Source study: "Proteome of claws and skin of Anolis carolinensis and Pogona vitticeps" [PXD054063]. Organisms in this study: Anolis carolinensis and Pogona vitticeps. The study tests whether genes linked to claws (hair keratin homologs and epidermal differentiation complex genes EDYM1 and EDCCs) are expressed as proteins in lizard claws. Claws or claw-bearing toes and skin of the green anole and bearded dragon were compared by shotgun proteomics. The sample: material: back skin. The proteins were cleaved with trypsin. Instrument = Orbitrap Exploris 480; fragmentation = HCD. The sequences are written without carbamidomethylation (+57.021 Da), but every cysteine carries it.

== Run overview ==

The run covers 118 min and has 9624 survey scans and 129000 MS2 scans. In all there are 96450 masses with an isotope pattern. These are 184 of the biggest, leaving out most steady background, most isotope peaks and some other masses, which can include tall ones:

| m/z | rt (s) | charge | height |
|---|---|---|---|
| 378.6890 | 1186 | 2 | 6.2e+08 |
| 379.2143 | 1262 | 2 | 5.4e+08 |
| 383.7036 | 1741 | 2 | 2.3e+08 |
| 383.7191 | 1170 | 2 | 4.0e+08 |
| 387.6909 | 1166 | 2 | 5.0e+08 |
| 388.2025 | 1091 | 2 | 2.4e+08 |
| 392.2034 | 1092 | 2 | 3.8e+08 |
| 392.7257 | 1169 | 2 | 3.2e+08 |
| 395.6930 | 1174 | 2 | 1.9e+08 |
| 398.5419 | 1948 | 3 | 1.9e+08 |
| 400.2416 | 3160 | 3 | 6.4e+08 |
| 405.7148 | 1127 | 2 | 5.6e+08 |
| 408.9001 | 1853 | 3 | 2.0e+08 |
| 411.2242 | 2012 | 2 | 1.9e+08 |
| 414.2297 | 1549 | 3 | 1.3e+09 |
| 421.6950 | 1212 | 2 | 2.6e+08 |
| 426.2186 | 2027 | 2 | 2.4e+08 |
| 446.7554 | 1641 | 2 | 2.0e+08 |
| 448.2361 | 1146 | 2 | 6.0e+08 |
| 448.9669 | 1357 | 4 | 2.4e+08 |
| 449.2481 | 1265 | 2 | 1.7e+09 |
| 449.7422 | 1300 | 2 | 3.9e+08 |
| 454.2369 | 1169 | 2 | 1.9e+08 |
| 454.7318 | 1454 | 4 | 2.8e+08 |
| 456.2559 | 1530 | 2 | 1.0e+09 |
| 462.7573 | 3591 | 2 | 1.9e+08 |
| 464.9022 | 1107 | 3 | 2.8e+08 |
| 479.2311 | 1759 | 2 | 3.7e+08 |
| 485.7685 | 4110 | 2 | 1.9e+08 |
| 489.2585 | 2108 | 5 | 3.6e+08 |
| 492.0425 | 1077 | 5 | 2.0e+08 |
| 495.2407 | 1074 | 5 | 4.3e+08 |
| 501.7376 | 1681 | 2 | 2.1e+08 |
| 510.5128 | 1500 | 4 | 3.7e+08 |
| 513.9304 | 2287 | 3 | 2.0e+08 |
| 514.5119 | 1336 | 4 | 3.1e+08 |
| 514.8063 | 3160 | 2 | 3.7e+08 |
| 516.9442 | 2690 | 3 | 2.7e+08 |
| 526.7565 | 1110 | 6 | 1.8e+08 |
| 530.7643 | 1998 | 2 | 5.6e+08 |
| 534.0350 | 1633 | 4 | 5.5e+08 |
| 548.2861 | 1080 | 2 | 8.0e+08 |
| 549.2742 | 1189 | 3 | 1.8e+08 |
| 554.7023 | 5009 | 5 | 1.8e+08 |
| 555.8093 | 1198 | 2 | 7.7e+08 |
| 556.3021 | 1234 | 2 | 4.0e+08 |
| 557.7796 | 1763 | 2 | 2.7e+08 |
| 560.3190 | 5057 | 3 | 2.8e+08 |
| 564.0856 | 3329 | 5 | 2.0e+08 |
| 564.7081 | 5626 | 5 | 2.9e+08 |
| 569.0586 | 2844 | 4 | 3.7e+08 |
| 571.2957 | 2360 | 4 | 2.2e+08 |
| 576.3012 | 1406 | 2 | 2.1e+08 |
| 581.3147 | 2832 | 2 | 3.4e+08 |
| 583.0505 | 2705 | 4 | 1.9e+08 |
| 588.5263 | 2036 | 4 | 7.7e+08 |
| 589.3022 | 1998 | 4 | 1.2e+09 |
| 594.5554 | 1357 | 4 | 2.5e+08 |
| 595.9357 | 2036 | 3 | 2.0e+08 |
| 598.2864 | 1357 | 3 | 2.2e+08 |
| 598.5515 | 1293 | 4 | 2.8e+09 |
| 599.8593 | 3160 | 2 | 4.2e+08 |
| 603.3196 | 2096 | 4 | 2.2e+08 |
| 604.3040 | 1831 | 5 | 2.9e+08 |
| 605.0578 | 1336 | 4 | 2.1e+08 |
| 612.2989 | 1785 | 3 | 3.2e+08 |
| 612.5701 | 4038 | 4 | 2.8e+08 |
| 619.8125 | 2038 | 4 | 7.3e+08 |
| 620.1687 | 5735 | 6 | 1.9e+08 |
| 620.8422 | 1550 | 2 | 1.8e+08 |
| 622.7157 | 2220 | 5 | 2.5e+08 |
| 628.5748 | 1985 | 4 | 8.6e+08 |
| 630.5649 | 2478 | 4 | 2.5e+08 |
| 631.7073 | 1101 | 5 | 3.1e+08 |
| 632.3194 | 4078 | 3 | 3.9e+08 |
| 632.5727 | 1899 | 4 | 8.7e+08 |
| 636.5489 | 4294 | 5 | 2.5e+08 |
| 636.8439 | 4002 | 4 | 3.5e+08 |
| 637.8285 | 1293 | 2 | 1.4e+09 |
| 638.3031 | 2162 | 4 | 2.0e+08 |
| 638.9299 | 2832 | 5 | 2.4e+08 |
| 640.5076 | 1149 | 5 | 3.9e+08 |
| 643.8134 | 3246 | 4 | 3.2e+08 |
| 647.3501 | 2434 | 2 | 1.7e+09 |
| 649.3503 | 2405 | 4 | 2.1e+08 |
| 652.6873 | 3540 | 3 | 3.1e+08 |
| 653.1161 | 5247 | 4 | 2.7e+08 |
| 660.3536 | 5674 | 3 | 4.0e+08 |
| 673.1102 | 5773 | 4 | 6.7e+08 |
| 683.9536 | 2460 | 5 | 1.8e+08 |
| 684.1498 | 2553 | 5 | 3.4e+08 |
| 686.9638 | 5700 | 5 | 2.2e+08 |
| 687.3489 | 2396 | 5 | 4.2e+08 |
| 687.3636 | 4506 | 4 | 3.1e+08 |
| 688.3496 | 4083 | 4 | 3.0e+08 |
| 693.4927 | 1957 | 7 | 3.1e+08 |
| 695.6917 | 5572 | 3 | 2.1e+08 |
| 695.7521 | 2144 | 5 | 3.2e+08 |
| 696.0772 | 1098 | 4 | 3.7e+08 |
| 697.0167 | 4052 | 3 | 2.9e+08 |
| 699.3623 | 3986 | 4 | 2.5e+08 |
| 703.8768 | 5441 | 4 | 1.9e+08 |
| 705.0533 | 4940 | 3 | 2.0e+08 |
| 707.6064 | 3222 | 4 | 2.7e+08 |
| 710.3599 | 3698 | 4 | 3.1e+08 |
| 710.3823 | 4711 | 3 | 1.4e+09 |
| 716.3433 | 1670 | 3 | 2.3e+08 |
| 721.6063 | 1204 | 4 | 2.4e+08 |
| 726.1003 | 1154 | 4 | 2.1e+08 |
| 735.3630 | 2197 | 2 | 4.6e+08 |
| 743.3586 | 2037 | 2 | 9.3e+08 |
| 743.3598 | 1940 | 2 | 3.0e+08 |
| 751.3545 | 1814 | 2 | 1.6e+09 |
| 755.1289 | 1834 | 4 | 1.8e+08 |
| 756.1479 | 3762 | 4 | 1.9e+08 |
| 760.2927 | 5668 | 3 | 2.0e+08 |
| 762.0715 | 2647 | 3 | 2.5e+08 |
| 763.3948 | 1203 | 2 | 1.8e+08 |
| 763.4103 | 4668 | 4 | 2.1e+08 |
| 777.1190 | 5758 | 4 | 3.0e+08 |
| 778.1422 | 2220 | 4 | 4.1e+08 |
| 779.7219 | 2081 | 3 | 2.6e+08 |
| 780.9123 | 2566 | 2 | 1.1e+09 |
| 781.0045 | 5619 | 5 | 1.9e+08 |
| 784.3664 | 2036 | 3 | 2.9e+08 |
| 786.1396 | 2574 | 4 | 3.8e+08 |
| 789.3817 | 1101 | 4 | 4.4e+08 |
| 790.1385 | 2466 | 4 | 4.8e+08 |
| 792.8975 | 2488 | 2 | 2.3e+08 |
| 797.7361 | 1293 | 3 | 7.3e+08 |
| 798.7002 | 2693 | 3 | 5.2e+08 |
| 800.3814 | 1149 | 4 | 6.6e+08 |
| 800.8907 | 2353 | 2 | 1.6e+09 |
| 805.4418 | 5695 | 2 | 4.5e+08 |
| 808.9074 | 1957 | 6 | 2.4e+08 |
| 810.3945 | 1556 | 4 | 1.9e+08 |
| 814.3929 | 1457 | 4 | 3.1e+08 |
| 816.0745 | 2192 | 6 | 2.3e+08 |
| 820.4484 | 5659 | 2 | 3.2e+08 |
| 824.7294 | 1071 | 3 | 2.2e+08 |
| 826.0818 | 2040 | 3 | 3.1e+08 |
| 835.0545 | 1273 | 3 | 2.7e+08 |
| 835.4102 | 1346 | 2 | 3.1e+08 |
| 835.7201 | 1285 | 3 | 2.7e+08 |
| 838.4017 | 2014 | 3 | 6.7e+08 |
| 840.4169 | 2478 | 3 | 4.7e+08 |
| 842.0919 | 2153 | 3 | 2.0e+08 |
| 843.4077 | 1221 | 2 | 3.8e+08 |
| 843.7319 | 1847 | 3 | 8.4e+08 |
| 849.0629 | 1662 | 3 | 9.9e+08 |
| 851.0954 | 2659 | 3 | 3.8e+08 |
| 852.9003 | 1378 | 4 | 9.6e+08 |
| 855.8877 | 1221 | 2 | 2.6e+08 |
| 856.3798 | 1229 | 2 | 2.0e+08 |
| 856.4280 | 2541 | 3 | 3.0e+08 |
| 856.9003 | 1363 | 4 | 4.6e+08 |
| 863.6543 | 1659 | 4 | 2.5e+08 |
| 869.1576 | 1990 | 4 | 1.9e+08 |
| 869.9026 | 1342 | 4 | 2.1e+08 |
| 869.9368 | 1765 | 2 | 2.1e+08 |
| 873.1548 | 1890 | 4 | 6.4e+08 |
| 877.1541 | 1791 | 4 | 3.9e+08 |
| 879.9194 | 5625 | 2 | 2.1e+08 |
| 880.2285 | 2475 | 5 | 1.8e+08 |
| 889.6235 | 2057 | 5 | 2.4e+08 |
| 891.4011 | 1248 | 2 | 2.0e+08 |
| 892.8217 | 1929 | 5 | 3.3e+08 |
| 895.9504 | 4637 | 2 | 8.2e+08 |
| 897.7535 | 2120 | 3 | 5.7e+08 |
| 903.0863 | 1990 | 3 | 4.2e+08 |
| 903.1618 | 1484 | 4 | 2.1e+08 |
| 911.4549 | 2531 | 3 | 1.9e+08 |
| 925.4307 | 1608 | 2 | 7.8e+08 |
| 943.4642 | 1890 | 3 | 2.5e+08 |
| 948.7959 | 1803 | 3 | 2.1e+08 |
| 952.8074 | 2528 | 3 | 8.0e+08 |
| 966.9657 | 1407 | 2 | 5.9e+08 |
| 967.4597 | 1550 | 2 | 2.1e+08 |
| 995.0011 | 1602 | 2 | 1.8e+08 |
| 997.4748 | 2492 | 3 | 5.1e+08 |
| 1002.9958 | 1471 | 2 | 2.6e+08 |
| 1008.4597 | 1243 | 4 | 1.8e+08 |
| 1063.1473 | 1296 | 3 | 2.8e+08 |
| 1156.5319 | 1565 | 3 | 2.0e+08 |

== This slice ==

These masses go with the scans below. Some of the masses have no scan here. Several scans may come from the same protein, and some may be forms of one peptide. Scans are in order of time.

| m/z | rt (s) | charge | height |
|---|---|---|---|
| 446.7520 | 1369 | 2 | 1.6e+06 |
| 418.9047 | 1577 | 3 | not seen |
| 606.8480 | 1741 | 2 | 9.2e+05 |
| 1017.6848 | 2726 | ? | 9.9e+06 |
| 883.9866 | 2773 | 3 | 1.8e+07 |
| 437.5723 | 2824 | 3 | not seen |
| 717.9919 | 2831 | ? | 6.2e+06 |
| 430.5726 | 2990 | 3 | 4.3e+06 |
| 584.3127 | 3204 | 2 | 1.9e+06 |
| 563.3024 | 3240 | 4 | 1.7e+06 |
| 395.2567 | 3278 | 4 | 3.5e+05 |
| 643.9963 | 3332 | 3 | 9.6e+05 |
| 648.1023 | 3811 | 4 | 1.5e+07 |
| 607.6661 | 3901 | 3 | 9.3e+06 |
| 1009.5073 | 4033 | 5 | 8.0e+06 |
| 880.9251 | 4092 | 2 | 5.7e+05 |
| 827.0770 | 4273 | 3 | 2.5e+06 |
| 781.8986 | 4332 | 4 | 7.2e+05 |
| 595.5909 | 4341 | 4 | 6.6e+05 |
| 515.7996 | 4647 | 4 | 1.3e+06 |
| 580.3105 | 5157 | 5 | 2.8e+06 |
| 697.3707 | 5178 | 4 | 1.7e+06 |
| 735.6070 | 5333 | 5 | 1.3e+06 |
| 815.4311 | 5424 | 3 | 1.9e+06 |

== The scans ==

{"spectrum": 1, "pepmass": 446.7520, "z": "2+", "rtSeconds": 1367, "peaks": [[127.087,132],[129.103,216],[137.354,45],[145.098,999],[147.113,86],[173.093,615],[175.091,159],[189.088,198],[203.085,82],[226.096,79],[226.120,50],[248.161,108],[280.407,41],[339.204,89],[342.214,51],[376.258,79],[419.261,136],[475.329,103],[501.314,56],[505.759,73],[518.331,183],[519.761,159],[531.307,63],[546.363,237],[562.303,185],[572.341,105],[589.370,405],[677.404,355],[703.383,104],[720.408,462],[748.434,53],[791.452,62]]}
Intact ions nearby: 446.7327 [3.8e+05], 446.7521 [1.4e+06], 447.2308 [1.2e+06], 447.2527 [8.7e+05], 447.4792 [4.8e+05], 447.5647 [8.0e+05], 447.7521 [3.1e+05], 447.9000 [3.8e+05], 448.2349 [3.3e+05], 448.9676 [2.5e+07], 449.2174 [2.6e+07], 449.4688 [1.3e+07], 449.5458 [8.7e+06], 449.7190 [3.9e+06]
Ions assigned: 147.113 (y1 +K) | 248.161 (y2 +T) | 419.261 (y3 +K[Carbamyl]) | 518.331 (y4 +V) | 589.370 (y5 +A) | 720.408 (y6 +M) | 791.452 (y7 +A) | 173.093 (b2 +TA) | 129.103 (y1-H2O) | 572.341 (y5-NH3) | 703.383 (y6-NH3) | 145.098 (a2) | 175.091 (int. AM-CO) | 203.085 (int. AM) | 342.214 (int. AVK[Carbamyl])
Rank 1: TAMAVK[Carbamyl]TK
ID confidence: 90%
From: Titin (TTN, A0ABM5EUM0)

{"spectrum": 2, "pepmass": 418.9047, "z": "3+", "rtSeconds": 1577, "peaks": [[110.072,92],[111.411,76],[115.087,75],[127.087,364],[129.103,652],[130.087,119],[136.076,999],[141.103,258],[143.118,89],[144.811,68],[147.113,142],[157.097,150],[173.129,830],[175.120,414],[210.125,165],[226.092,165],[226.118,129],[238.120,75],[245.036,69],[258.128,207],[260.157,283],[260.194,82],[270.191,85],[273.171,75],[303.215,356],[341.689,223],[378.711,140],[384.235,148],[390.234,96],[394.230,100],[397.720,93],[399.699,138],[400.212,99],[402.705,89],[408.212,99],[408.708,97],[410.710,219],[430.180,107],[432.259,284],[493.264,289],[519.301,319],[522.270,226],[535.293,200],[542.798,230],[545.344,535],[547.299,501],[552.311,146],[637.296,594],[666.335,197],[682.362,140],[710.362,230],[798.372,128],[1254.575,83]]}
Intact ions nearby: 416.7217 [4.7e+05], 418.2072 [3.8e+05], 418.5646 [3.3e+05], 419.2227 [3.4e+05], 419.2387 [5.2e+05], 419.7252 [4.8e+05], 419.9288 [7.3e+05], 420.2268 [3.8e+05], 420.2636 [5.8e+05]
Ions assigned: 175.120 (y1 +R) | 303.215 (y2 +K) | 432.259 (y3 +E) | 545.344 (y4 +L) | 273.171 (y4^2) | 493.264 (y7^2 +NYY) | 270.191 (b2 +IR) | 384.235 (b3 +N) | 547.299 (b4 +Y) | 710.362 (b5 +Y) | 127.087 (b2-NH3^2) | 519.301 (a4) | 136.076 (immonium Y)
Rank 1: IRNYYLEKR
ID confidence: 99%
From: Titin (TTN, A0ABM5EUM0)

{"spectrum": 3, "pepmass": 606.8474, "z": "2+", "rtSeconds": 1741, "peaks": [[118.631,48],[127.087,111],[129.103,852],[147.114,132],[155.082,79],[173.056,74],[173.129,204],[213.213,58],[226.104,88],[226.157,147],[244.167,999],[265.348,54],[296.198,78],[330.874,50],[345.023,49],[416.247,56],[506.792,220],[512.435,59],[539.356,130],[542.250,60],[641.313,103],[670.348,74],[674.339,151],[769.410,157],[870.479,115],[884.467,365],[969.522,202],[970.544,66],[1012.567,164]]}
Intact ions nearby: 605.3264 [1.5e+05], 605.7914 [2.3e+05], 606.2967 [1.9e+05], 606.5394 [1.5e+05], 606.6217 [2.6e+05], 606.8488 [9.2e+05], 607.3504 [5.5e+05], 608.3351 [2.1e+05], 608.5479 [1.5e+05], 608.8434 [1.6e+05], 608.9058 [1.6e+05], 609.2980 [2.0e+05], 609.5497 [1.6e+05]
Ions assigned: 147.114 (y1 +K) | 244.167 (y2 +P) | 539.356 (y5 +PVV) | 884.467 (y8 +SEE) | 1012.567 (y9 +K) | 506.792 (y9^2) | 416.247 (b4) | 674.339 (b6 +EE) | 969.522 (b9 +PVV) | 129.103 (y1-H2O) | 226.157 (y2-H2O) | 173.129 (a2) | 296.198 (int. PVV)
Rank 1: SLKSEEPVVPK
ID confidence: 98%
From: Titin (TTN, A0ABM5EUM0)

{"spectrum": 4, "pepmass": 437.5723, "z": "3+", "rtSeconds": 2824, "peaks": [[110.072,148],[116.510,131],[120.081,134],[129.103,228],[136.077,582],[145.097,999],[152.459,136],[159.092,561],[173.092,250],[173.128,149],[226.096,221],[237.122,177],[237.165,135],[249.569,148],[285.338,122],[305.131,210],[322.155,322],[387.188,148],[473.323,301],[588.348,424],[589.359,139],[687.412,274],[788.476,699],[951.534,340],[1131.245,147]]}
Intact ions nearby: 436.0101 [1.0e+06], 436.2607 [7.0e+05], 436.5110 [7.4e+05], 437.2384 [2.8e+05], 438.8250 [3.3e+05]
Ions assigned: 473.323 (y4) | 237.165 (y4^2) | 588.348 (y5 +D) | 687.412 (y6 +V) | 788.476 (y7 +T) | 951.534 (y8 +Y) | 173.092 (b2 +TA) | 129.103 (y1-H2O) | 145.097 (a2) | 387.188 (int. TVDA) | 136.077 (immonium Y) | 159.092 (immonium W)
Rank 1: TAWYTVDARVK isolated at M+1
ID confidence: 99%
From: Titin (TTN, A0ABM5EUM0)

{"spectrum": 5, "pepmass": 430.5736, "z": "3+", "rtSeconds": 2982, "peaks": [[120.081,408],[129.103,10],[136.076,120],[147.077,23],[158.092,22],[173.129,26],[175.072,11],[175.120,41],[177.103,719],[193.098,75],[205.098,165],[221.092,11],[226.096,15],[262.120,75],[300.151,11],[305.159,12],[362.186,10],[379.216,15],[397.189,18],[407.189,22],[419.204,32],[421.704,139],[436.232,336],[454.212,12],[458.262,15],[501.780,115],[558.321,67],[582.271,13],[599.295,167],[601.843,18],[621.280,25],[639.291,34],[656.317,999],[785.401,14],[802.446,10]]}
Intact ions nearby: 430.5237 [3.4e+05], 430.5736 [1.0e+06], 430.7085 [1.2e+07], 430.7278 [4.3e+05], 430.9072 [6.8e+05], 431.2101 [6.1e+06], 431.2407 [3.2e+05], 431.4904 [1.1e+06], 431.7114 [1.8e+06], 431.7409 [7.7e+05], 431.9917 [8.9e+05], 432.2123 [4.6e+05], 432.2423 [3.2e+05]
Ions assigned: 175.120 (y1 +R) | 802.446 (y6) | 458.262 (y7^2 +L) | 501.780 (y8^2 +S) | 558.321 (y9^2 +I) | 601.843 (y10^2 +S) | 175.072 (b2 +SS) | 158.092 (y1-NH3) | 785.401 (y6-NH3) | 147.077 (a2)
Rank 1: SSISLTWSRPR
ID confidence: 90%
From: Titin (TTN, A0ABM5EUM0)

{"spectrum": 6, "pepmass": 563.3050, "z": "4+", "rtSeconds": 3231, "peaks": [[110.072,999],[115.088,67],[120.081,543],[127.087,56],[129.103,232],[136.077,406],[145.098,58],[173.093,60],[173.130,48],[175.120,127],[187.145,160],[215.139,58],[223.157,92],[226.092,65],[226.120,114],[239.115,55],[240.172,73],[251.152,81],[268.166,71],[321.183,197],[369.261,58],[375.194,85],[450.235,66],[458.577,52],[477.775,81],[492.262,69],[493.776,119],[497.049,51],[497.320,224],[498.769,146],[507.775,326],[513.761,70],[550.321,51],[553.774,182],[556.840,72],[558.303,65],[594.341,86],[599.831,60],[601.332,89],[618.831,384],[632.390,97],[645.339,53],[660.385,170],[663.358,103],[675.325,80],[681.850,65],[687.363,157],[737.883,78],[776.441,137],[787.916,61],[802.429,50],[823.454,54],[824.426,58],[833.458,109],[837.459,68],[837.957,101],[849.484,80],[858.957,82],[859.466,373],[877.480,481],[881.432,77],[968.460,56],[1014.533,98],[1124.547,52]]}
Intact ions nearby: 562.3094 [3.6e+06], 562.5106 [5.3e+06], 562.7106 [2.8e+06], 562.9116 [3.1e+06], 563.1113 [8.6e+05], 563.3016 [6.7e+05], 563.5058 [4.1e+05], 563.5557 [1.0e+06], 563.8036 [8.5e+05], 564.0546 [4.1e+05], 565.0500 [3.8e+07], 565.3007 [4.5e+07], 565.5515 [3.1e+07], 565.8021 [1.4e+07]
Ions assigned: 175.120 (y1 +R) | 321.183 (y4^2 +YRF) | 513.761 (y8^2) | 375.194 (y9^3 +P) | 618.831 (y10^2 +L) | 687.363 (y11^2 +H) | 458.577 (y11^3) | 737.883 (y12^2 +T) | 492.262 (y12^3) | 663.358 (b5) | 776.441 (b6 +L) | 877.480 (b7 +T) | 1014.533 (b8 +H) | 507.775 (b8^2) | 881.432 (y7-NH3) | 553.774 (y9-NH3^2) | 127.087 (b2-NH3^2) | 645.339 (b5-H2O) | 859.466 (b7-H2O) | 498.769 (b8-H2O^2) | 849.484 (a7) | 187.145 (int. TL-CO) | 215.139 (int. TL) | 223.157 (int. HL-CO) | 226.120 (int. PQ) | 239.115 (int. TH) | 251.152 (int. HL) | 110.072 (immonium H) | 120.081 (immonium F) | 136.077 (immonium Y)
Rank 1: IREYTLTHLPQGAEYRFR
ID confidence: 90%
From: Titin (TTN, A0ABM5EUM0)

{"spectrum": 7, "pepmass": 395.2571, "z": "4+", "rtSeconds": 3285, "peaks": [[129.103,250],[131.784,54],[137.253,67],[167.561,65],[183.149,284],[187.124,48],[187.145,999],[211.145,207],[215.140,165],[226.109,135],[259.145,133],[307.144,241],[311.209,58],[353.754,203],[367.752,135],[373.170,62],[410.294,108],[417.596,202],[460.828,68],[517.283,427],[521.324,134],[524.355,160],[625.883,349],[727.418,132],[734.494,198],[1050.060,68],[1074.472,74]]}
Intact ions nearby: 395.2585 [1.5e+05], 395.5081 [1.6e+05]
Ions assigned: 307.144 (y2 +CK) | 517.283 (y4 +PI) | 259.145 (y4^2) | 727.418 (y6 +PI) | 625.883 (y11^2) | 417.596 (y11^3) | 215.140 (b2 +LT) | 129.103 (y1-H2O) | 187.145 (a2) | 183.149 (int. IP-CO) | 211.145 (int. IP) | 524.355 (int. PIKGK)
Rank 1: LTIPIKGKPIPICK
ID confidence: 75%
From: Titin (TTN, A0ABM5EUM0), if the peptide is right

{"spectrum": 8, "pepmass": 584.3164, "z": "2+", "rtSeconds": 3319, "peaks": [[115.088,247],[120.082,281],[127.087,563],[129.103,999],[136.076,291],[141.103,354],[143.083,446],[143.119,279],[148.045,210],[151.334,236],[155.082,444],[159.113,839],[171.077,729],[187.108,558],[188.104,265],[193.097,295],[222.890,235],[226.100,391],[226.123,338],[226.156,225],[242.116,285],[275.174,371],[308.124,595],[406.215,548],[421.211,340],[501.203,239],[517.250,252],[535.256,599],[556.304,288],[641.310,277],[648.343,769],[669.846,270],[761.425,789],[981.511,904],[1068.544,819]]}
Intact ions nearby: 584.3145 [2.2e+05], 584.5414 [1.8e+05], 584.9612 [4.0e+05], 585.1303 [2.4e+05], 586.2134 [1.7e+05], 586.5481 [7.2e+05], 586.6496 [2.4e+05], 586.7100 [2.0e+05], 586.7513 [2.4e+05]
Ions assigned: 275.174 (y2 +QK) | 406.215 (y3 +M) | 535.256 (y4 +E) | 648.343 (y5 +I) | 761.425 (y6 +L) | 981.511 (y8 +GY) | 1068.544 (y9 +S) | 187.108 (b2 +VS) | 129.103 (y1-H2O) | 517.250 (y4-H2O) | 226.123 (b3-H2O) | 159.113 (a2) | 308.124 (int. SGY) | 421.211 (int. SGYL) | 136.076 (immonium Y)
Rank 1: VSGYLIEMQK
ID confidence: 90%
From: Titin (TTN, A0ABM5EUM0)

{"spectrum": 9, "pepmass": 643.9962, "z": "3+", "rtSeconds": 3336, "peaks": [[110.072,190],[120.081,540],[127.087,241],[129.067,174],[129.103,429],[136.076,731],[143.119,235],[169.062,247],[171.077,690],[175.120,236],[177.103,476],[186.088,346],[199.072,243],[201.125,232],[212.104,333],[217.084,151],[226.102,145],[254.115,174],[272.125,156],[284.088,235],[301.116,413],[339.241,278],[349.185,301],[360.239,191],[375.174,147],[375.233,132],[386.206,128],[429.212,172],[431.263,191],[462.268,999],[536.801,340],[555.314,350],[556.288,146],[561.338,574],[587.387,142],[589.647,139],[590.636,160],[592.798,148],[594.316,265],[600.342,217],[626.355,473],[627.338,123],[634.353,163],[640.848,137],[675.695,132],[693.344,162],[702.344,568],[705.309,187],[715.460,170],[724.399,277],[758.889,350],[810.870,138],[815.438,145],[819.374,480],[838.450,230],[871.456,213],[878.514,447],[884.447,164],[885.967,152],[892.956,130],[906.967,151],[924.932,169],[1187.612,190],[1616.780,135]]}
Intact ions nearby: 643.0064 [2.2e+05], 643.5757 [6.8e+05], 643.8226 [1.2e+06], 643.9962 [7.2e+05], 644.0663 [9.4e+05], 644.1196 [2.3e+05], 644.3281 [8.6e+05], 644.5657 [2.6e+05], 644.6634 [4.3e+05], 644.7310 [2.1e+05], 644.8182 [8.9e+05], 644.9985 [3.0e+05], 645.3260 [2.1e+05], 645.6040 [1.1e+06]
Ions assigned: 175.120 (y1 +R) | 375.233 (y3 +VT) | 587.387 (y5 +VI) | 715.460 (y6 +Q) | 878.514 (y7 +Y) | 536.801 (y9^2 +GH) | 1187.612 (y10 +N[Deamidated]) | 594.316 (y10^2) | 702.344 (y12^2 +DT) | 758.889 (y13^2 +I) | 815.438 (y14^2 +L) | 186.088 (b2 +GQ) | 301.116 (b3 +D) | 693.344 (y12-H2O^2) | 169.062 (b2-NH3) | 284.088 (b3-NH3) | 110.072 (immonium H) | 136.076 (immonium Y)
Rank 1: GQDLIDTN[Deamidated]GHYQVIVTR
ID confidence: 99%
From: Titin (TTN, A0ABM5EUM0)

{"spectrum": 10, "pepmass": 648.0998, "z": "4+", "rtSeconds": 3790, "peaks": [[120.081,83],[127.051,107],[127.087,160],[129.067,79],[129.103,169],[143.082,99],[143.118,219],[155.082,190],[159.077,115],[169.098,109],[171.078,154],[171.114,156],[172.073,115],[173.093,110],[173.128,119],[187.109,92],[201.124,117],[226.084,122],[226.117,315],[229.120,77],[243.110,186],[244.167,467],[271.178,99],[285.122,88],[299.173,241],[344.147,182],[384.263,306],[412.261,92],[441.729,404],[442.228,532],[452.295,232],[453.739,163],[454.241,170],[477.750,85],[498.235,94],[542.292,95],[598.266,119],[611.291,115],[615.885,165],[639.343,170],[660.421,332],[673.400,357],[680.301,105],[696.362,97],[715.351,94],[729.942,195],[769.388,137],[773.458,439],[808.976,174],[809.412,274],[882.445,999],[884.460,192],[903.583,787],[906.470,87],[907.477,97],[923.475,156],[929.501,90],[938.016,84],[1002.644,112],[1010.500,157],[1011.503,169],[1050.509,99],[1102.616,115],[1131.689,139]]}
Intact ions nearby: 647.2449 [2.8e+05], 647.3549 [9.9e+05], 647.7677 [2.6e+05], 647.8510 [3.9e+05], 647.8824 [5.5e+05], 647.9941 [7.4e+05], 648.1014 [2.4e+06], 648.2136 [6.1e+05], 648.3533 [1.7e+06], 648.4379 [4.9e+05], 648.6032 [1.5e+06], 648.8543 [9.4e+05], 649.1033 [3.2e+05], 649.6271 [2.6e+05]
Ions assigned: 244.167 (y2 +PK) | 903.583 (y8) | 452.295 (y8^2) | 1002.644 (y9 +V) | 1131.689 (y10 +E) | 615.885 (y11^2 +V) | 673.400 (y12^2 +D) | 729.942 (y13^2 +L) | 773.458 (y14^2 +S) | 808.976 (y15^2 +A) | 173.093 (b2 +AT) | 129.103 (y1-H2O) | 155.082 (b2-H2O) | 598.266 (b7-H2O) | 243.110 (int. QGG) | 344.147 (int. DVE) | 660.421 (int. PAKIHL)
Rank 1: ATNQGGSVSGNASLDVEVPAKIHLPK
ID confidence: 90%
From: Titin (TTN, A0ABM5EUM0)

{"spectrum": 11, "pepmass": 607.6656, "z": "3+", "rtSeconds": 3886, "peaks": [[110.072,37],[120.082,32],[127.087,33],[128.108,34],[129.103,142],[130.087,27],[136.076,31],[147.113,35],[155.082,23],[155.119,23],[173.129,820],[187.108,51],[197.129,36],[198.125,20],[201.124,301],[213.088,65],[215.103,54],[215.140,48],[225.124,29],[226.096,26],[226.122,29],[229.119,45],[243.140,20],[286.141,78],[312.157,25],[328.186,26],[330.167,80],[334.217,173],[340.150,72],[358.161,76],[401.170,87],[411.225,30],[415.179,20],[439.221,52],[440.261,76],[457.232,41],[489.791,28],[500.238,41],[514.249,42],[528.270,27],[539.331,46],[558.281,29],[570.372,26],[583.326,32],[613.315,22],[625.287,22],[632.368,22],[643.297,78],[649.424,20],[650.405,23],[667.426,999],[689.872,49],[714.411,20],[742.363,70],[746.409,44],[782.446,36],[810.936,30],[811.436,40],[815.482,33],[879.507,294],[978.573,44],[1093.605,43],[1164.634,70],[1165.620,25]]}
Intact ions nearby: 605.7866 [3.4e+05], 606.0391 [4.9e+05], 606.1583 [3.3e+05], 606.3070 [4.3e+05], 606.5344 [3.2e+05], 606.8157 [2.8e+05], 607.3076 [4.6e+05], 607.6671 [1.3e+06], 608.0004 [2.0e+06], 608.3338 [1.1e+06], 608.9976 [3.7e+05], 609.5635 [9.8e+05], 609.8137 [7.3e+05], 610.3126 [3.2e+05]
Ions assigned: 147.113 (y1 +K) | 570.372 (y5) | 667.426 (y6 +P) | 334.217 (y6^2) | 879.507 (y8 +PD) | 440.261 (y8^2) | 978.573 (y9 +V) | 489.791 (y9^2) | 1093.605 (y10 +D) | 1164.634 (y11 +A) | 689.872 (y13^2 +DV) | 746.409 (y14^2 +L) | 810.936 (y15^2 +E) | 201.124 (b2 +TV) | 330.167 (b3 +E) | 558.281 (b5 +LD) | 129.103 (y1-H2O) | 130.087 (y1-NH3) | 650.405 (y6-NH3) | 312.157 (b3-H2O) | 173.129 (a2) | 187.108 (int. DV-CO) | 197.129 (int. VP) | 213.088 (int. PD) | 215.103 (int. DV) | 229.119 (int. VE) | 286.141 (int. DVA) | 328.186 (int. LDV) | 340.150 (int. ELD-H2O) | 358.161 (int. ELD) | 401.170 (int. DVAD) | 457.232 (int. VELD) | 811.436 (y15^2 iso1)
Rank 1: TVELDVADVPDPPRGLK
ID confidence: 99%
From: Titin (TTN, A0ABM5EUM0)

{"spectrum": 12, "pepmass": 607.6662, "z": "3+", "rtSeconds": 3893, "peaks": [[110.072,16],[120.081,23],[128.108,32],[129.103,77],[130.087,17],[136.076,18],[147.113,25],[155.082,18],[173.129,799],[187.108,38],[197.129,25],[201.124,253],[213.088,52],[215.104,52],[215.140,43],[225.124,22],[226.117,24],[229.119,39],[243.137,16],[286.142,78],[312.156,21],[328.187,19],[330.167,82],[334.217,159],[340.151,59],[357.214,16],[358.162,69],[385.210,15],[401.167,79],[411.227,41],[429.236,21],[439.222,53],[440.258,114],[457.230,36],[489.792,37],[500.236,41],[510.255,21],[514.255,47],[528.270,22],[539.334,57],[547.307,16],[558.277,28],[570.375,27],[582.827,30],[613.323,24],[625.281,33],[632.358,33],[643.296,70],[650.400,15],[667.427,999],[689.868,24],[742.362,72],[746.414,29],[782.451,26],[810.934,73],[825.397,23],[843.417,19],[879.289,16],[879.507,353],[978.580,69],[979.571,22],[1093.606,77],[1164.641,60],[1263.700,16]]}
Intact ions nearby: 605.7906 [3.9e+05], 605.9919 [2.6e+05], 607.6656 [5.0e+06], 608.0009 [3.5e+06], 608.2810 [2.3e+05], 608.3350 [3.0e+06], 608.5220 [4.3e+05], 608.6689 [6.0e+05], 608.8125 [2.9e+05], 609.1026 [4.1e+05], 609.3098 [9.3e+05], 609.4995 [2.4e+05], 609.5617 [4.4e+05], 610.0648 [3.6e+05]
Same precursor as scan 11 and at about the same time. Shared peaks include that scan's y8^2, y9, y9^2, y10, y11, y13^2, y14^2 and y15^2.
Ions assigned: 147.113 (y1 +K) | 570.375 (y5) | 667.427 (y6 +P) | 334.217 (y6^2) | 782.451 (y7 +D) | 879.507 (y8 +P) | 440.258 (y8^2) | 978.580 (y9 +V) | 489.792 (y9^2) | 1093.606 (y10 +D) | 547.307 (y10^2) | 1164.641 (y11 +A) | 582.827 (y11^2) | 1263.700 (y12 +V) | 632.358 (y12^2) | 689.868 (y13^2 +D) | 746.414 (y14^2 +L) | 810.934 (y15^2 +E) | 201.124 (b2 +TV) | 330.167 (b3 +E) | 558.277 (b5 +LD) | 843.417 (b8 +VAD) | 129.103 (y1-H2O) | 130.087 (y1-NH3) | 650.400 (y6-NH3) | 312.156 (b3-H2O) | 825.397 (b8-H2O) | 173.129 (a2) | 187.108 (int. DV-CO) | 197.129 (int. VP) | 213.088 (int. PD) | 215.104 (int. DV) | 215.140 (int. EL-CO) | 225.124 (int. EL-H2O) | 229.119 (int. VE) | 243.137 (int. EL) | 286.142 (int. DVA) | 328.187 (int. LDV) | 340.151 (int. ELD-H2O) | 358.162 (int. ELD) | 385.210 (int. VADV) | 401.167 (int. DVAD) | 457.230 (int. VELD)
Rank 1: TVELDVADVPDPPRGLK
ID confidence: 99%
From: Titin (TTN, A0ABM5EUM0)

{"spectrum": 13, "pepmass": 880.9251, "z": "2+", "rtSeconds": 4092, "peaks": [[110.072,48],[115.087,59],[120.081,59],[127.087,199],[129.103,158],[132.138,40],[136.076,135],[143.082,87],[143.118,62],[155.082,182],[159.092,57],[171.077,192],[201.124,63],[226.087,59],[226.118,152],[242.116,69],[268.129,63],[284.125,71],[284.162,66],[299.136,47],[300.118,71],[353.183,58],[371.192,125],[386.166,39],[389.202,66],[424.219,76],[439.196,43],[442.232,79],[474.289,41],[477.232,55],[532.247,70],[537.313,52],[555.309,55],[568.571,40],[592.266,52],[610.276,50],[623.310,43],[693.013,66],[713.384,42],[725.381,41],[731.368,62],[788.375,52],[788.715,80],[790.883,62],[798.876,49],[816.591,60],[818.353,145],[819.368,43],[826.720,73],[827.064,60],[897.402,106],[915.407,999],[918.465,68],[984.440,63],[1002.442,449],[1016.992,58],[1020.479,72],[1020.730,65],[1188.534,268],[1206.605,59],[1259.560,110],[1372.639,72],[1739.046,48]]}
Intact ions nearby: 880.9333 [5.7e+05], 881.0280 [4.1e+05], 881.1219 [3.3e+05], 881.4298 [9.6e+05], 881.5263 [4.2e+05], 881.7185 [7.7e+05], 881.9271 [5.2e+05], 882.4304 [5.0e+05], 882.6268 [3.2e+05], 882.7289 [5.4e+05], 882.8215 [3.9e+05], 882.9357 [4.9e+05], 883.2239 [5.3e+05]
Ions assigned: 477.232 (y5) | 592.266 (y6 +D) | 818.353 (y8 +PE) | 915.407 (y9 +P) | 1002.442 (y10 +S) | 1188.534 (y11 +W) | 1259.560 (y12 +A) | 1372.639 (y13 +L) | 389.202 (b4) | 129.103 (y1-H2O) | 897.402 (y9-H2O) | 984.440 (y10-H2O) | 171.077 (b2-H2O) | 284.162 (b3-H2O) | 371.192 (b4-H2O) | 555.309 (b6-H2O) | 201.124 (int. SI) | 159.092 (immonium W)
Rank 1: TSISLAWSPPEDEGGSK
ID confidence: 99%
From: Titin (TTN, A0ABM5EUM0)

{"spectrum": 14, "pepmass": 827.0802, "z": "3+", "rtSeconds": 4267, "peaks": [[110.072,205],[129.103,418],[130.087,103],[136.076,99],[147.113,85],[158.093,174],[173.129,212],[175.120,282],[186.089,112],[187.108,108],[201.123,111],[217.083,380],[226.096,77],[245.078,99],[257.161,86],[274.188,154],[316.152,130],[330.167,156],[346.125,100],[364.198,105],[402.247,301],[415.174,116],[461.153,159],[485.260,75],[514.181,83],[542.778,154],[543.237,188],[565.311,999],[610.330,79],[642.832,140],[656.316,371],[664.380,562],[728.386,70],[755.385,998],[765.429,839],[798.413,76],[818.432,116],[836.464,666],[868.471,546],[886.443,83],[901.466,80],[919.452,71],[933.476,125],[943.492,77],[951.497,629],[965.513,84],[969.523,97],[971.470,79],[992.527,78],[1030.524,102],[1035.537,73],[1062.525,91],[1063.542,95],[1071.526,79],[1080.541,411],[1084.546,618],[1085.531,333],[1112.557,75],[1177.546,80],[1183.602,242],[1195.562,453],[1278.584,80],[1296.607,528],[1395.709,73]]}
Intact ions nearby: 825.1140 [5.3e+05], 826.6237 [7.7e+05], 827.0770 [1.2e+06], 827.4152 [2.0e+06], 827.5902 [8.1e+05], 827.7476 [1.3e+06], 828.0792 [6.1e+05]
Ions assigned: 175.120 (y1 +R) | 274.188 (y2 +V) | 402.247 (y3 +Q) | 565.311 (y4 +Y) | 664.380 (y5 +V) | 765.429 (y6 +T) | 836.464 (y7 +A) | 951.497 (y8 +D) | 1080.541 (y9 +E) | 1195.562 (y10 +D) | 1296.607 (y11 +T) | 415.174 (b4) | 543.237 (b5 +Q) | 656.316 (b6 +L) | 755.385 (b7 +V) | 868.471 (b8 +I) | 969.523 (b9 +T) | 485.260 (b9^2) | 1084.546 (b10 +D) | 542.778 (b10^2) | 1183.602 (b11 +V) | 642.832 (b12^2 +T) | 158.093 (y1-NH3) | 257.161 (y2-NH3) | 933.476 (y8-H2O) | 1062.525 (y9-H2O) | 1177.546 (y10-H2O) | 173.129 (int. VT-CO) | 201.123 (int. VT) | 217.083 (int. TD) | 245.078 (int. DE) | 316.152 (int. TDV) | 330.167 (int. ITD) | 346.125 (int. TDE) | 461.153 (int. TDED) | 110.072 (immonium H) | 136.076 (immonium Y)
Rank 1: GGYHQLVITDVTDEDATVYQVR
ID confidence: 99%
From: Titin (TTN, A0ABM5EUM0)

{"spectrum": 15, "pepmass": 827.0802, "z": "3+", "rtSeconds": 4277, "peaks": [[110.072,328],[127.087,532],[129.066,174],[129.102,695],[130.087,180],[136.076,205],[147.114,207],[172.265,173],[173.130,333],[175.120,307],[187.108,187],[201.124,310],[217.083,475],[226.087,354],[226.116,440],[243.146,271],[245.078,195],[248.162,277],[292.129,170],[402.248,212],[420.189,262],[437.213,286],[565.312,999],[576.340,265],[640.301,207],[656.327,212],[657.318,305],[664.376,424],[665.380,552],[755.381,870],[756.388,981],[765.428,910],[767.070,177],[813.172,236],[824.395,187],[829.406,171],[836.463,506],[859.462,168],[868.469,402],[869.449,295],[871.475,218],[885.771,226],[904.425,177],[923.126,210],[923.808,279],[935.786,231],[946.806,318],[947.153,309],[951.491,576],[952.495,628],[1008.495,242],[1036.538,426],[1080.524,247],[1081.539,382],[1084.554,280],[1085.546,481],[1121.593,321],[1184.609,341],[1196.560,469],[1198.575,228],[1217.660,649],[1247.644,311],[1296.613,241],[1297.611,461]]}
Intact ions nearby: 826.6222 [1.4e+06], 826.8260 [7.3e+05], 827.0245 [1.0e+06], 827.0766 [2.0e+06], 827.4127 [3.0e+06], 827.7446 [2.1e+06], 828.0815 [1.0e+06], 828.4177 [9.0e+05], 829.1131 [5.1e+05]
The same precursor as scan 14 and at about the same time. Shared peaks include scan 14's y3, y4, y5, y6, y7, y8, y9 and y11.
Ions assigned: 175.120 (y1 +R) | 402.248 (y3 +QV) | 565.312 (y4 +Y) | 664.376 (y5 +V) | 765.428 (y6 +T) | 836.463 (y7 +A) | 951.491 (y8 +D) | 1080.524 (y9 +E) | 1296.613 (y11 +TD) | 656.327 (b6) | 755.381 (b7 +V) | 868.469 (b8 +I) | 1084.554 (b10 +TD) | 640.301 (y11-NH3^2) | 952.495 (b9-NH3) | 110.072 (immonium H) | 136.076 (immonium Y)
Rank 1: GGYHQLVITDVTDEDATVYQVR
ID confidence: 99%
From: Titin (TTN, A0ABM5EUM0)

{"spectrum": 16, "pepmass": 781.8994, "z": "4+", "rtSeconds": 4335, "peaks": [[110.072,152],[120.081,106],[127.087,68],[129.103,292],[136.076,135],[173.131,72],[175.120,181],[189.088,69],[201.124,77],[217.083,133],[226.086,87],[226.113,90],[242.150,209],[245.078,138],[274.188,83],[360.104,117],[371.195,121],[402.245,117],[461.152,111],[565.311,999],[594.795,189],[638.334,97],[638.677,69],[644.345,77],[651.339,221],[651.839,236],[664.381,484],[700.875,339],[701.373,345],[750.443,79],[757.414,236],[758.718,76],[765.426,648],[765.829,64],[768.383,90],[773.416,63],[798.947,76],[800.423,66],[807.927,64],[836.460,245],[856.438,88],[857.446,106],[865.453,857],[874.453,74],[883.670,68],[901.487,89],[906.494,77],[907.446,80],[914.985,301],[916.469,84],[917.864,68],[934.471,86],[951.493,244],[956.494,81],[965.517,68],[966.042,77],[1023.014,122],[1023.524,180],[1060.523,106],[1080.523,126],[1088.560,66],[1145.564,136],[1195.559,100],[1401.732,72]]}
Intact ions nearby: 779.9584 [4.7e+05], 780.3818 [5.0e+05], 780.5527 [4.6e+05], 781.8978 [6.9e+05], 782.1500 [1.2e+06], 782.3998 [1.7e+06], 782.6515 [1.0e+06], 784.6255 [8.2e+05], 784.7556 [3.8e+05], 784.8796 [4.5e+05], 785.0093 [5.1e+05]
Relative to scan 14, the neutral mass is about 645.35 Da heavier. Recurring here: that scan's y3, y4, y5, y6, y7, y8, y9 and y10. Shifted by that mass, divided by the ion's charge: scan 14's b4 to 1060.523 (b9 here), b9^2 to 807.927 (b14^2 here), b10^2 to 865.453 (b15^2 here), b12^2 to 965.517 (b17^2 here).
Ions assigned: 175.120 (y1 +R) | 274.188 (y2 +V) | 402.245 (y3 +Q) | 565.311 (y4 +Y) | 664.381 (y5 +V) | 765.426 (y6 +T) | 836.460 (y7 +A) | 951.493 (y8 +D) | 1080.523 (y9 +E) | 1195.559 (y10 +D) | 242.150 (b2 +IQ) | 371.195 (b3 +E) | 1060.523 (b9) | 594.795 (b10^2 +Q) | 651.339 (b11^2 +L) | 700.875 (b12^2 +V) | 757.414 (b13^2 +I) | 807.927 (b14^2 +T) | 865.453 (b15^2 +D) | 914.985 (b16^2 +V) | 965.517 (b17^2 +T) | 1023.014 (b18^2 +D) | 934.471 (y8-NH3) | 856.438 (b15-H2O^2) | 956.494 (b17-H2O^2) | 173.131 (int. VT-CO) | 189.088 (int. TD-CO) | 201.124 (int. VT) | 217.083 (int. TD) | 245.078 (int. DE) | 360.104 (int. DED) | 461.152 (int. TDED) | 110.072 (immonium H) | 120.081 (immonium F) | 136.076 (immonium Y) | 651.839 (b11^2 iso1) | 701.373 (b12^2 iso1) | 1023.524 (b18^2 iso1)
Rank 1: IQEFKGGYHQLVITDVTDEDATVYQVR
ID confidence: 99%
From: Titin (TTN, A0ABM5EUM0)

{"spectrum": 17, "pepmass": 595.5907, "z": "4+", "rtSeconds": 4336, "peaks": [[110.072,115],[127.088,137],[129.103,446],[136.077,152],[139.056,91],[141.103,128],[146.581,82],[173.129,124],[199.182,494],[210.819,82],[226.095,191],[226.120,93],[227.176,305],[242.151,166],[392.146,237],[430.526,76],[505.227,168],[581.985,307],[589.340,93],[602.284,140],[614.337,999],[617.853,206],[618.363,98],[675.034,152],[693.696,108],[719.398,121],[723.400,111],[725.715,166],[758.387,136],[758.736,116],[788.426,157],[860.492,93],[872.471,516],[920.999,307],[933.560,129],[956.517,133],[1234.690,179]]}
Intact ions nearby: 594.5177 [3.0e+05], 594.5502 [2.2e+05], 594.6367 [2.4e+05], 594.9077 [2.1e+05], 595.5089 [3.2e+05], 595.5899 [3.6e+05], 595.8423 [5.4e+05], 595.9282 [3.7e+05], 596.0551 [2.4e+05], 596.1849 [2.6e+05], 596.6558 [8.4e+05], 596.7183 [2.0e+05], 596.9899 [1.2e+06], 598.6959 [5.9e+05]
Ions assigned: 933.560 (y7) | 1234.690 (y10 +PGF) | 617.853 (y10^2) | 872.471 (y14^2) | 581.985 (y14^3) | 920.999 (y15^2 +P) | 614.337 (y15^3) | 956.517 (y16^2 +A) | 227.176 (b2 +LL) | 199.182 (a2) | 226.120 (int. PQ) | 242.151 (int. LQ) | 110.072 (immonium H) | 136.077 (immonium Y)
Rank 1: LLLQAPPQFHPGFPLKEKYR
ID confidence: 90%
From: Titin (TTN, A0ABM5EUM0)

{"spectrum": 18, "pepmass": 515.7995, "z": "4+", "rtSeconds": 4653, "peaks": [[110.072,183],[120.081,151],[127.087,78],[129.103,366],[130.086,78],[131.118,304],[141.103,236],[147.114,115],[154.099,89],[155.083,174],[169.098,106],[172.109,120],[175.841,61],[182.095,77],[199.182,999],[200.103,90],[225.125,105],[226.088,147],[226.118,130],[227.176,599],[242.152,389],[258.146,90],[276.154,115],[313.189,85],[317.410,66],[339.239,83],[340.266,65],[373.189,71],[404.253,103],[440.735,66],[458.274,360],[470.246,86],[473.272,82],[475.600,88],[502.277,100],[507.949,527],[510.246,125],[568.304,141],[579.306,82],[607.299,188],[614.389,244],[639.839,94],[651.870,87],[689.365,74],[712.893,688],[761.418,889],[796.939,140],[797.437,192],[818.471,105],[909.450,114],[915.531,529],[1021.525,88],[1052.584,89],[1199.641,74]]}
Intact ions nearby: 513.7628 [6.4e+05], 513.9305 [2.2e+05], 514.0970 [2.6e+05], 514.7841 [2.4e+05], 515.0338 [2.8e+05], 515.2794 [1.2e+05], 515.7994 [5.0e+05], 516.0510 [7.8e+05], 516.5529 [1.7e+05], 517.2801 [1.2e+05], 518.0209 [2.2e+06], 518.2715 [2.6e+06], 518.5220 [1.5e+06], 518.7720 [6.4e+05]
Against scan 17, this peptide measures about 319.16 Da lighter. Shared peaks include scan 17's b2. Moved by the same mass, divided by the ion's charge: scan 17's y7 to 614.389 (y5 here), y10 to 915.531 (y8 here), y10^2 to 458.274 (y8^2 here), y14^2 to 712.893 (y12^2 here), y14^3 to 475.600 (y12^3 here).
Ions assigned: 147.114 (y1 +K) | 276.154 (y2 +E) | 404.253 (y3 +K) | 614.389 (y5 +PL) | 818.471 (y7 +GF) | 915.531 (y8 +P) | 458.274 (y8^2) | 1052.584 (y9 +H) | 1199.641 (y10 +F) | 712.893 (y12^2 +PQ) | 475.600 (y12^3) | 761.418 (y13^2 +P) | 507.949 (y13^3) | 796.939 (y14^2 +A) | 227.176 (b2 +LL) | 340.266 (b3 +L) | 129.103 (y1-H2O) | 130.086 (y1-NH3) | 258.146 (y2-H2O) | 199.182 (a2) | 127.087 (int. PG-CO) | 141.103 (int. AP-CO) | 155.083 (int. PG) | 169.098 (int. AP) | 172.109 (int. QA-CO) | 200.103 (int. QA) | 226.118 (int. PQ) | 242.152 (int. LQ) | 313.189 (int. LQA) | 339.239 (int. PLK) | 373.189 (int. PQF) | 470.246 (int. PPQF) | 510.246 (int. PQFH) | 607.299 (int. PPQFH) | 110.072 (immonium H) | 120.081 (immonium F) | 797.437 (y14^2 iso1)
Rank 1: LLLQAPPQFHPGFPLKEK
ID confidence: 99%
From: Titin (TTN, A0ABM5EUM0)

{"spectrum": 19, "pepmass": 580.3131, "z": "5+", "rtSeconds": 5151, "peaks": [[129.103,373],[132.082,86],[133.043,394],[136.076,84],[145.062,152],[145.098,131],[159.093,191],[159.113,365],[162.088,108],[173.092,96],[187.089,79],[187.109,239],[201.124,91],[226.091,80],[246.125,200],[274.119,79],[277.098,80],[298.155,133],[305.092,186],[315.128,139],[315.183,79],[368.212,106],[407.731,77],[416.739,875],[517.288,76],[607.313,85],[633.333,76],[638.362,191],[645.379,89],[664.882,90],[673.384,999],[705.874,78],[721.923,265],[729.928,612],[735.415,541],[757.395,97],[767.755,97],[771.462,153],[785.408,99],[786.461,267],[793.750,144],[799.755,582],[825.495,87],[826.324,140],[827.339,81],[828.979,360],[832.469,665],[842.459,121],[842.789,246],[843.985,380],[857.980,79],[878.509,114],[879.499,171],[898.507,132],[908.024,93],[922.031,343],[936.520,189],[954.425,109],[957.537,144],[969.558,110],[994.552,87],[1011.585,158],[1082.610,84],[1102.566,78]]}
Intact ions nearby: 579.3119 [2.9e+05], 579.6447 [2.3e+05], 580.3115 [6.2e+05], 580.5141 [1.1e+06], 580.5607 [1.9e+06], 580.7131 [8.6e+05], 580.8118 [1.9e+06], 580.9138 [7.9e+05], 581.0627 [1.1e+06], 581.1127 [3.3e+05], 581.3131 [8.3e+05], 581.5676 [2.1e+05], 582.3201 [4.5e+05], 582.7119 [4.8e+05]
Ions assigned: 673.384 (y11^2) | 729.928 (y12^2 +L) | 786.461 (y13^2 +L) | 843.985 (y14^2 +D) | 879.499 (y15^2 +A) | 908.024 (y16^2 +G) | 936.520 (y17^2 +G) | 799.755 (y22^3) | 842.459 (y23^3 +K) | 187.109 (b2 +VS) | 757.395 (b21^3) | 129.103 (y1-H2O) | 664.882 (y11-NH3^2) | 159.113 (a2) | 136.076 (immonium Y) | 159.093 (immonium W) | 842.789 (y23^3 iso1)
Rank 1: VSWKPPTDDGGADLLGYIVERREVPK
ID confidence: 90%
From: Titin (TTN, A0ABM5EUM0)
Further peaks fit a co-eluting peptide: SGCTASVDVLDRIIPPSFTRK/4 at m/z 580.56, with 145.062 (b2) | 305.092 (b3) | 638.362 (y5) | 735.415 (y6) | 832.469 (y7)

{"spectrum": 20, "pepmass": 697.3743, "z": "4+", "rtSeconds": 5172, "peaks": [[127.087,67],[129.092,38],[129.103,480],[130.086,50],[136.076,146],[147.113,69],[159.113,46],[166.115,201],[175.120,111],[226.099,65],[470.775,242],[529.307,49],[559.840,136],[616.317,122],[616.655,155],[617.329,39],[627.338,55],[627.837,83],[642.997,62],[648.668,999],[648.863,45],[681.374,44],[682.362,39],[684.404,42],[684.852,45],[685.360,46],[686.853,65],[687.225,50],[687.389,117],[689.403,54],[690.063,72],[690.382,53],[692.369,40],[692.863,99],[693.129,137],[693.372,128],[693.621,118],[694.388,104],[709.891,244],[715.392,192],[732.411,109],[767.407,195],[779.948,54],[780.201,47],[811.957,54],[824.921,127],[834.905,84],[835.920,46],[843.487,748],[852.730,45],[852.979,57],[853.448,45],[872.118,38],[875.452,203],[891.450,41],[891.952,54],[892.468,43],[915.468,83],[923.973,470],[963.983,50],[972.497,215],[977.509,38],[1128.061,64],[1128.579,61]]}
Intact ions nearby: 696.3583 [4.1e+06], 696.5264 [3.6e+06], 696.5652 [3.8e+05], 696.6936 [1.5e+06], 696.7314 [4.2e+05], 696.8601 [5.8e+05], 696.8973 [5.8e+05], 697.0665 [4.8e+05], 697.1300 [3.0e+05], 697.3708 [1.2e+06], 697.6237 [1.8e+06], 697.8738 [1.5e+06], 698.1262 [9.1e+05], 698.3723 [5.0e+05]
Ions assigned: 175.120 (y1 +R) | 166.115 (y2^2 +R) | 559.840 (y9^2) | 709.891 (y13^2) | 767.407 (y14^2 +D) | 824.921 (y15^2 +D) | 875.452 (y16^2 +T) | 923.973 (y17^2 +P) | 616.317 (y17^3) | 972.497 (y18^2 +P) | 648.668 (y18^3) | 529.307 (b5) | 715.392 (b6 +W) | 843.487 (b7 +K) | 470.775 (b8^2 +P) | 627.338 (b11^2 +PTD) | 684.852 (b12^2 +D) | 834.905 (b16^2) | 891.450 (b17^2 +L) | 963.983 (y18-NH3^2) | 159.113 (a2) | 136.076 (immonium Y) | 616.655 (y17^3 iso1) | 627.837 (b11^2 iso1) | 891.952 (b17^2 iso1)
Rank 1: SVRVSWKPPTDDGGADLLGYIVERR
ID confidence: 99%
From: Titin (TTN, A0ABM5EUM0)

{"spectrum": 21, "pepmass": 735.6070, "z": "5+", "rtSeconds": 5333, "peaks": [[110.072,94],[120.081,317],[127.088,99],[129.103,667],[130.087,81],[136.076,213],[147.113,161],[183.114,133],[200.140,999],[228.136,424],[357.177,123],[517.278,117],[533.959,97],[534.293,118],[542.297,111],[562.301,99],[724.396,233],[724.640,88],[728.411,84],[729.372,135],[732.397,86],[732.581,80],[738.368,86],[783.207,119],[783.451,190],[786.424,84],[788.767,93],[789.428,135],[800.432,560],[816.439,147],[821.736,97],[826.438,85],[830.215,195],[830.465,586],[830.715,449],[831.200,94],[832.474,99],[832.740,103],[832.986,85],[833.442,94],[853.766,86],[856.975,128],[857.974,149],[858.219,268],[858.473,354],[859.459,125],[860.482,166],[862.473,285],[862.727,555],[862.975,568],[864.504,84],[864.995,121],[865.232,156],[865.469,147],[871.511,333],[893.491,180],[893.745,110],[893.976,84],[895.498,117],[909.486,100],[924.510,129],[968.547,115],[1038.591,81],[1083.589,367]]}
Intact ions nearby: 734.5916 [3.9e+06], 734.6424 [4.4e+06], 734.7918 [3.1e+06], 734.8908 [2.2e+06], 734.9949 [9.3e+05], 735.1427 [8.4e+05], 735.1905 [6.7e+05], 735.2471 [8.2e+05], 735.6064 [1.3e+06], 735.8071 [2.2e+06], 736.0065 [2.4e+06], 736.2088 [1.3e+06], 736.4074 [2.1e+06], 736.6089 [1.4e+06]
Ions assigned: 147.113 (y1 +K) | 562.301 (y4 +TWQ) | 871.511 (y7 +PVI) | 1083.589 (y9 +PD) | 542.297 (y9^2) | 800.432 (y14^2) | 533.959 (y14^3) | 856.975 (y15^2 +I) | 228.136 (b2 +NL) | 357.177 (b3 +E) | 129.103 (y1-H2O) | 130.087 (y1-NH3) | 968.547 (y17-H2O^2) | 200.140 (a2) | 517.278 (int. PFSGK) | 110.072 (immonium H) | 120.081 (immonium F) | 534.293 (y14^3 iso1)
Rank 1: NLEGMGAVHALRGEVVSIKIPFSGKPDPVITWQK
ID confidence: 60%
From: Titin (TTN, A0ABM5EUM0), if the peptide is right

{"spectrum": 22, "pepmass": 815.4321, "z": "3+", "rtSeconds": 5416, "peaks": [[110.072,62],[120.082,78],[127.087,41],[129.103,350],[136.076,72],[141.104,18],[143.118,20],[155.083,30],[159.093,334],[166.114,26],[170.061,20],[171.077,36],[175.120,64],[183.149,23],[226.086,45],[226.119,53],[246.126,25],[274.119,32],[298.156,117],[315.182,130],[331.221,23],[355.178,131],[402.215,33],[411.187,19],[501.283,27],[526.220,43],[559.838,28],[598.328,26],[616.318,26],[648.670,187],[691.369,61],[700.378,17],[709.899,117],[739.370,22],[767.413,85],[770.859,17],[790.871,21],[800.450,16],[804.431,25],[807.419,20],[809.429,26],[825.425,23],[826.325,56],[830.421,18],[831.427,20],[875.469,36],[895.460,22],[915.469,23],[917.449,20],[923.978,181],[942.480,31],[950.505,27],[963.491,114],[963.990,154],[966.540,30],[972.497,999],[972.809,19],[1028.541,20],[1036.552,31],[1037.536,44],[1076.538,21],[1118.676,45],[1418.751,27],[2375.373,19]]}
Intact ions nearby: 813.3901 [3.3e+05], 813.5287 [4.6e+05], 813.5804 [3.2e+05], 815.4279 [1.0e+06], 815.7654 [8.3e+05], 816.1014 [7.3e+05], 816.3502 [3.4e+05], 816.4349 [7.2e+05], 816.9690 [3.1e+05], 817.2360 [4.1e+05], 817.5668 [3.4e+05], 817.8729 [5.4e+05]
Compared with scan 20, the neutral mass is about 342.19 Da lighter. Recurring here: scan 20's y1, y2^2, y9^2, y13^2, y14^2, y17^2 and y18^2. Shifted by that mass: that scan's b7 to 501.283 (b4 here).
Ions assigned: 175.120 (y1 +R) | 331.221 (y2 +R) | 166.114 (y2^2) | 1118.676 (y9) | 559.838 (y9^2) | 709.899 (y13^2) | 767.413 (y14^2 +D) | 923.978 (y17^2 +PTD) | 972.497 (y18^2 +P) | 1036.552 (y19^2 +K) | 691.369 (y19^3) | 501.283 (b4) | 598.328 (b5 +P) | 875.469 (y7-NH3) | 915.469 (y17-NH3^2) | 963.491 (y18-H2O^2) | 963.990 (y18-NH3^2) | 355.178 (b3-H2O) | 809.429 (p-H2O^3) | 246.126 (int. SW-CO) | 274.119 (int. SW) | 315.182 (int. WK) | 402.215 (int. SWK) | 411.187 (int. PPTD) | 526.220 (int. PPTDD) | 136.076 (immonium Y) | 159.093 (immonium W)
Rank 1: VSWKPPTDDGGADLLGYIVERR
ID confidence: 90%
From: Titin (TTN, A0ABM5EUM0)

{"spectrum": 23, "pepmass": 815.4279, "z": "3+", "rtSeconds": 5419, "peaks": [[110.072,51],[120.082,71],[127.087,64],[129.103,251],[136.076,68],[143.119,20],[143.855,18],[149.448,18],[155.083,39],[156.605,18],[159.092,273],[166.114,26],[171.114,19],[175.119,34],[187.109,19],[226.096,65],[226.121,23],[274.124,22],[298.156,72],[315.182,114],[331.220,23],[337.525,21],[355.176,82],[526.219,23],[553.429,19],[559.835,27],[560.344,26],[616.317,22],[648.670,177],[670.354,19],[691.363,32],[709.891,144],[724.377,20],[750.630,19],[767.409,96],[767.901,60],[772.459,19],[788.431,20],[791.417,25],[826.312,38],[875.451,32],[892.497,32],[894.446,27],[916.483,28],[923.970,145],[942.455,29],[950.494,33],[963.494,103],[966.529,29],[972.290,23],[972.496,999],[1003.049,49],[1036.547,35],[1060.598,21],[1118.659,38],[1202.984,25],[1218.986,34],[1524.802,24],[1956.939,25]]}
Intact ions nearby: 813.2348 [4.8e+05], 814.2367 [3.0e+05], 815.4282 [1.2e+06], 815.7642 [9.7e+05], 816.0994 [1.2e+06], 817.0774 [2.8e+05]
Same precursor as scan 22 and at about the same time. The peaks in common include that scan's y9, y9^2, y13^2, y14^2, y17^2, y18^2, y19^2 and y19^3.
Ions assigned: 175.119 (y1 +R) | 331.220 (y2 +R) | 166.114 (y2^2) | 892.497 (y7) | 1118.659 (y9 +LL) | 559.835 (y9^2) | 709.891 (y13^2) | 767.409 (y14^2 +D) | 875.451 (y16^2 +TD) | 923.970 (y17^2 +P) | 972.496 (y18^2 +P) | 1036.547 (y19^2 +K) | 691.363 (y19^3) | 187.109 (b2 +VS) | 963.494 (y18-H2O^2) | 355.176 (b3-H2O) | 894.446 (b8-NH3) | 143.119 (int. LG-CO) | 171.114 (int. LG) | 315.182 (int. WK) | 526.219 (int. PPTDD) | 136.076 (immonium Y) | 159.092 (immonium W)
Rank 1: VSWKPPTDDGGADLLGYIVERR
ID confidence: 99%
From: Titin (TTN, A0ABM5EUM0)

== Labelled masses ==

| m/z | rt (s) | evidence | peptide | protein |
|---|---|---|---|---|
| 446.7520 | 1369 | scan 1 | TAMAVK[Carbamyl]TK | TTN |
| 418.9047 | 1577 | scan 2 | IRNYYLEKR | TTN |
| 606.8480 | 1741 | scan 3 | SLKSEEPVVPK | TTN |
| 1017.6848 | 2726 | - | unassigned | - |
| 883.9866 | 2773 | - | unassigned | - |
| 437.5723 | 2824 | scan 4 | TAWYTVDARVK isolated at M+1 | TTN |
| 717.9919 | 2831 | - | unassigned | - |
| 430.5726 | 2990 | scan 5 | SSISLTWSRPR | TTN |
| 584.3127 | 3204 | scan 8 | VSGYLIEMQK | TTN |
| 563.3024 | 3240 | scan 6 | IREYTLTHLPQGAEYRFR | TTN |
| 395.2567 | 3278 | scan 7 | LTIPIKGKPIPICK (uncertain) | TTN, if the peptide is right |
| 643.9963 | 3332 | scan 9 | GQDLIDTN[Deamidated]GHYQVIVTR | TTN |
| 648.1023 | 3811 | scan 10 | ATNQGGSVSGNASLDVEVPAKIHLPK | TTN |
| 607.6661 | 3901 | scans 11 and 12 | TVELDVADVPDPPRGLK | TTN |
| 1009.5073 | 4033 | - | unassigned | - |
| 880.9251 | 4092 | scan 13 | TSISLAWSPPEDEGGSK | TTN |
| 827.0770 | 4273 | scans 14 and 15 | GGYHQLVITDVTDEDATVYQVR | TTN |
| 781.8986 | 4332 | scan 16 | IQEFKGGYHQLVITDVTDEDATVYQVR | TTN |
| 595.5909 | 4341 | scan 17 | LLLQAPPQFHPGFPLKEKYR | TTN |
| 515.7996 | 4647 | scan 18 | LLLQAPPQFHPGFPLKEK | TTN |
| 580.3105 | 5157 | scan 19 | VSWKPPTDDGGADLLGYIVERREVPK | TTN |
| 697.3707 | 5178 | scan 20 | SVRVSWKPPTDDGGADLLGYIVERR | TTN |
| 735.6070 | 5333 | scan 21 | NLEGMGAVHALRGEVVSIKIPFSGKPDPVITWQK (uncertain) | TTN, if the peptide is right |
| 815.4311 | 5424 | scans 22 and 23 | VSWKPPTDDGGADLLGYIVERR | TTN |

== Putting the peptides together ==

- Scans 1, 2, 3, 4, 5, 6, 8, 9, 10, 11, 12, 13, 14, 15, 16, 17, 18, 19, 20, 22 and 23: 18 peptides of Titin (TTN, A0ABM5EUM0). These scans cover residues 32122-32148, 32164-32181, 32319-32358, 32388-32398, 32419-32429, 32594-32601, 32695-32714, 32931-32939, 33052-33104, 33139-33155 and 33188-33204 of its 35318 residues. Scans 7 and 21 may belong here too.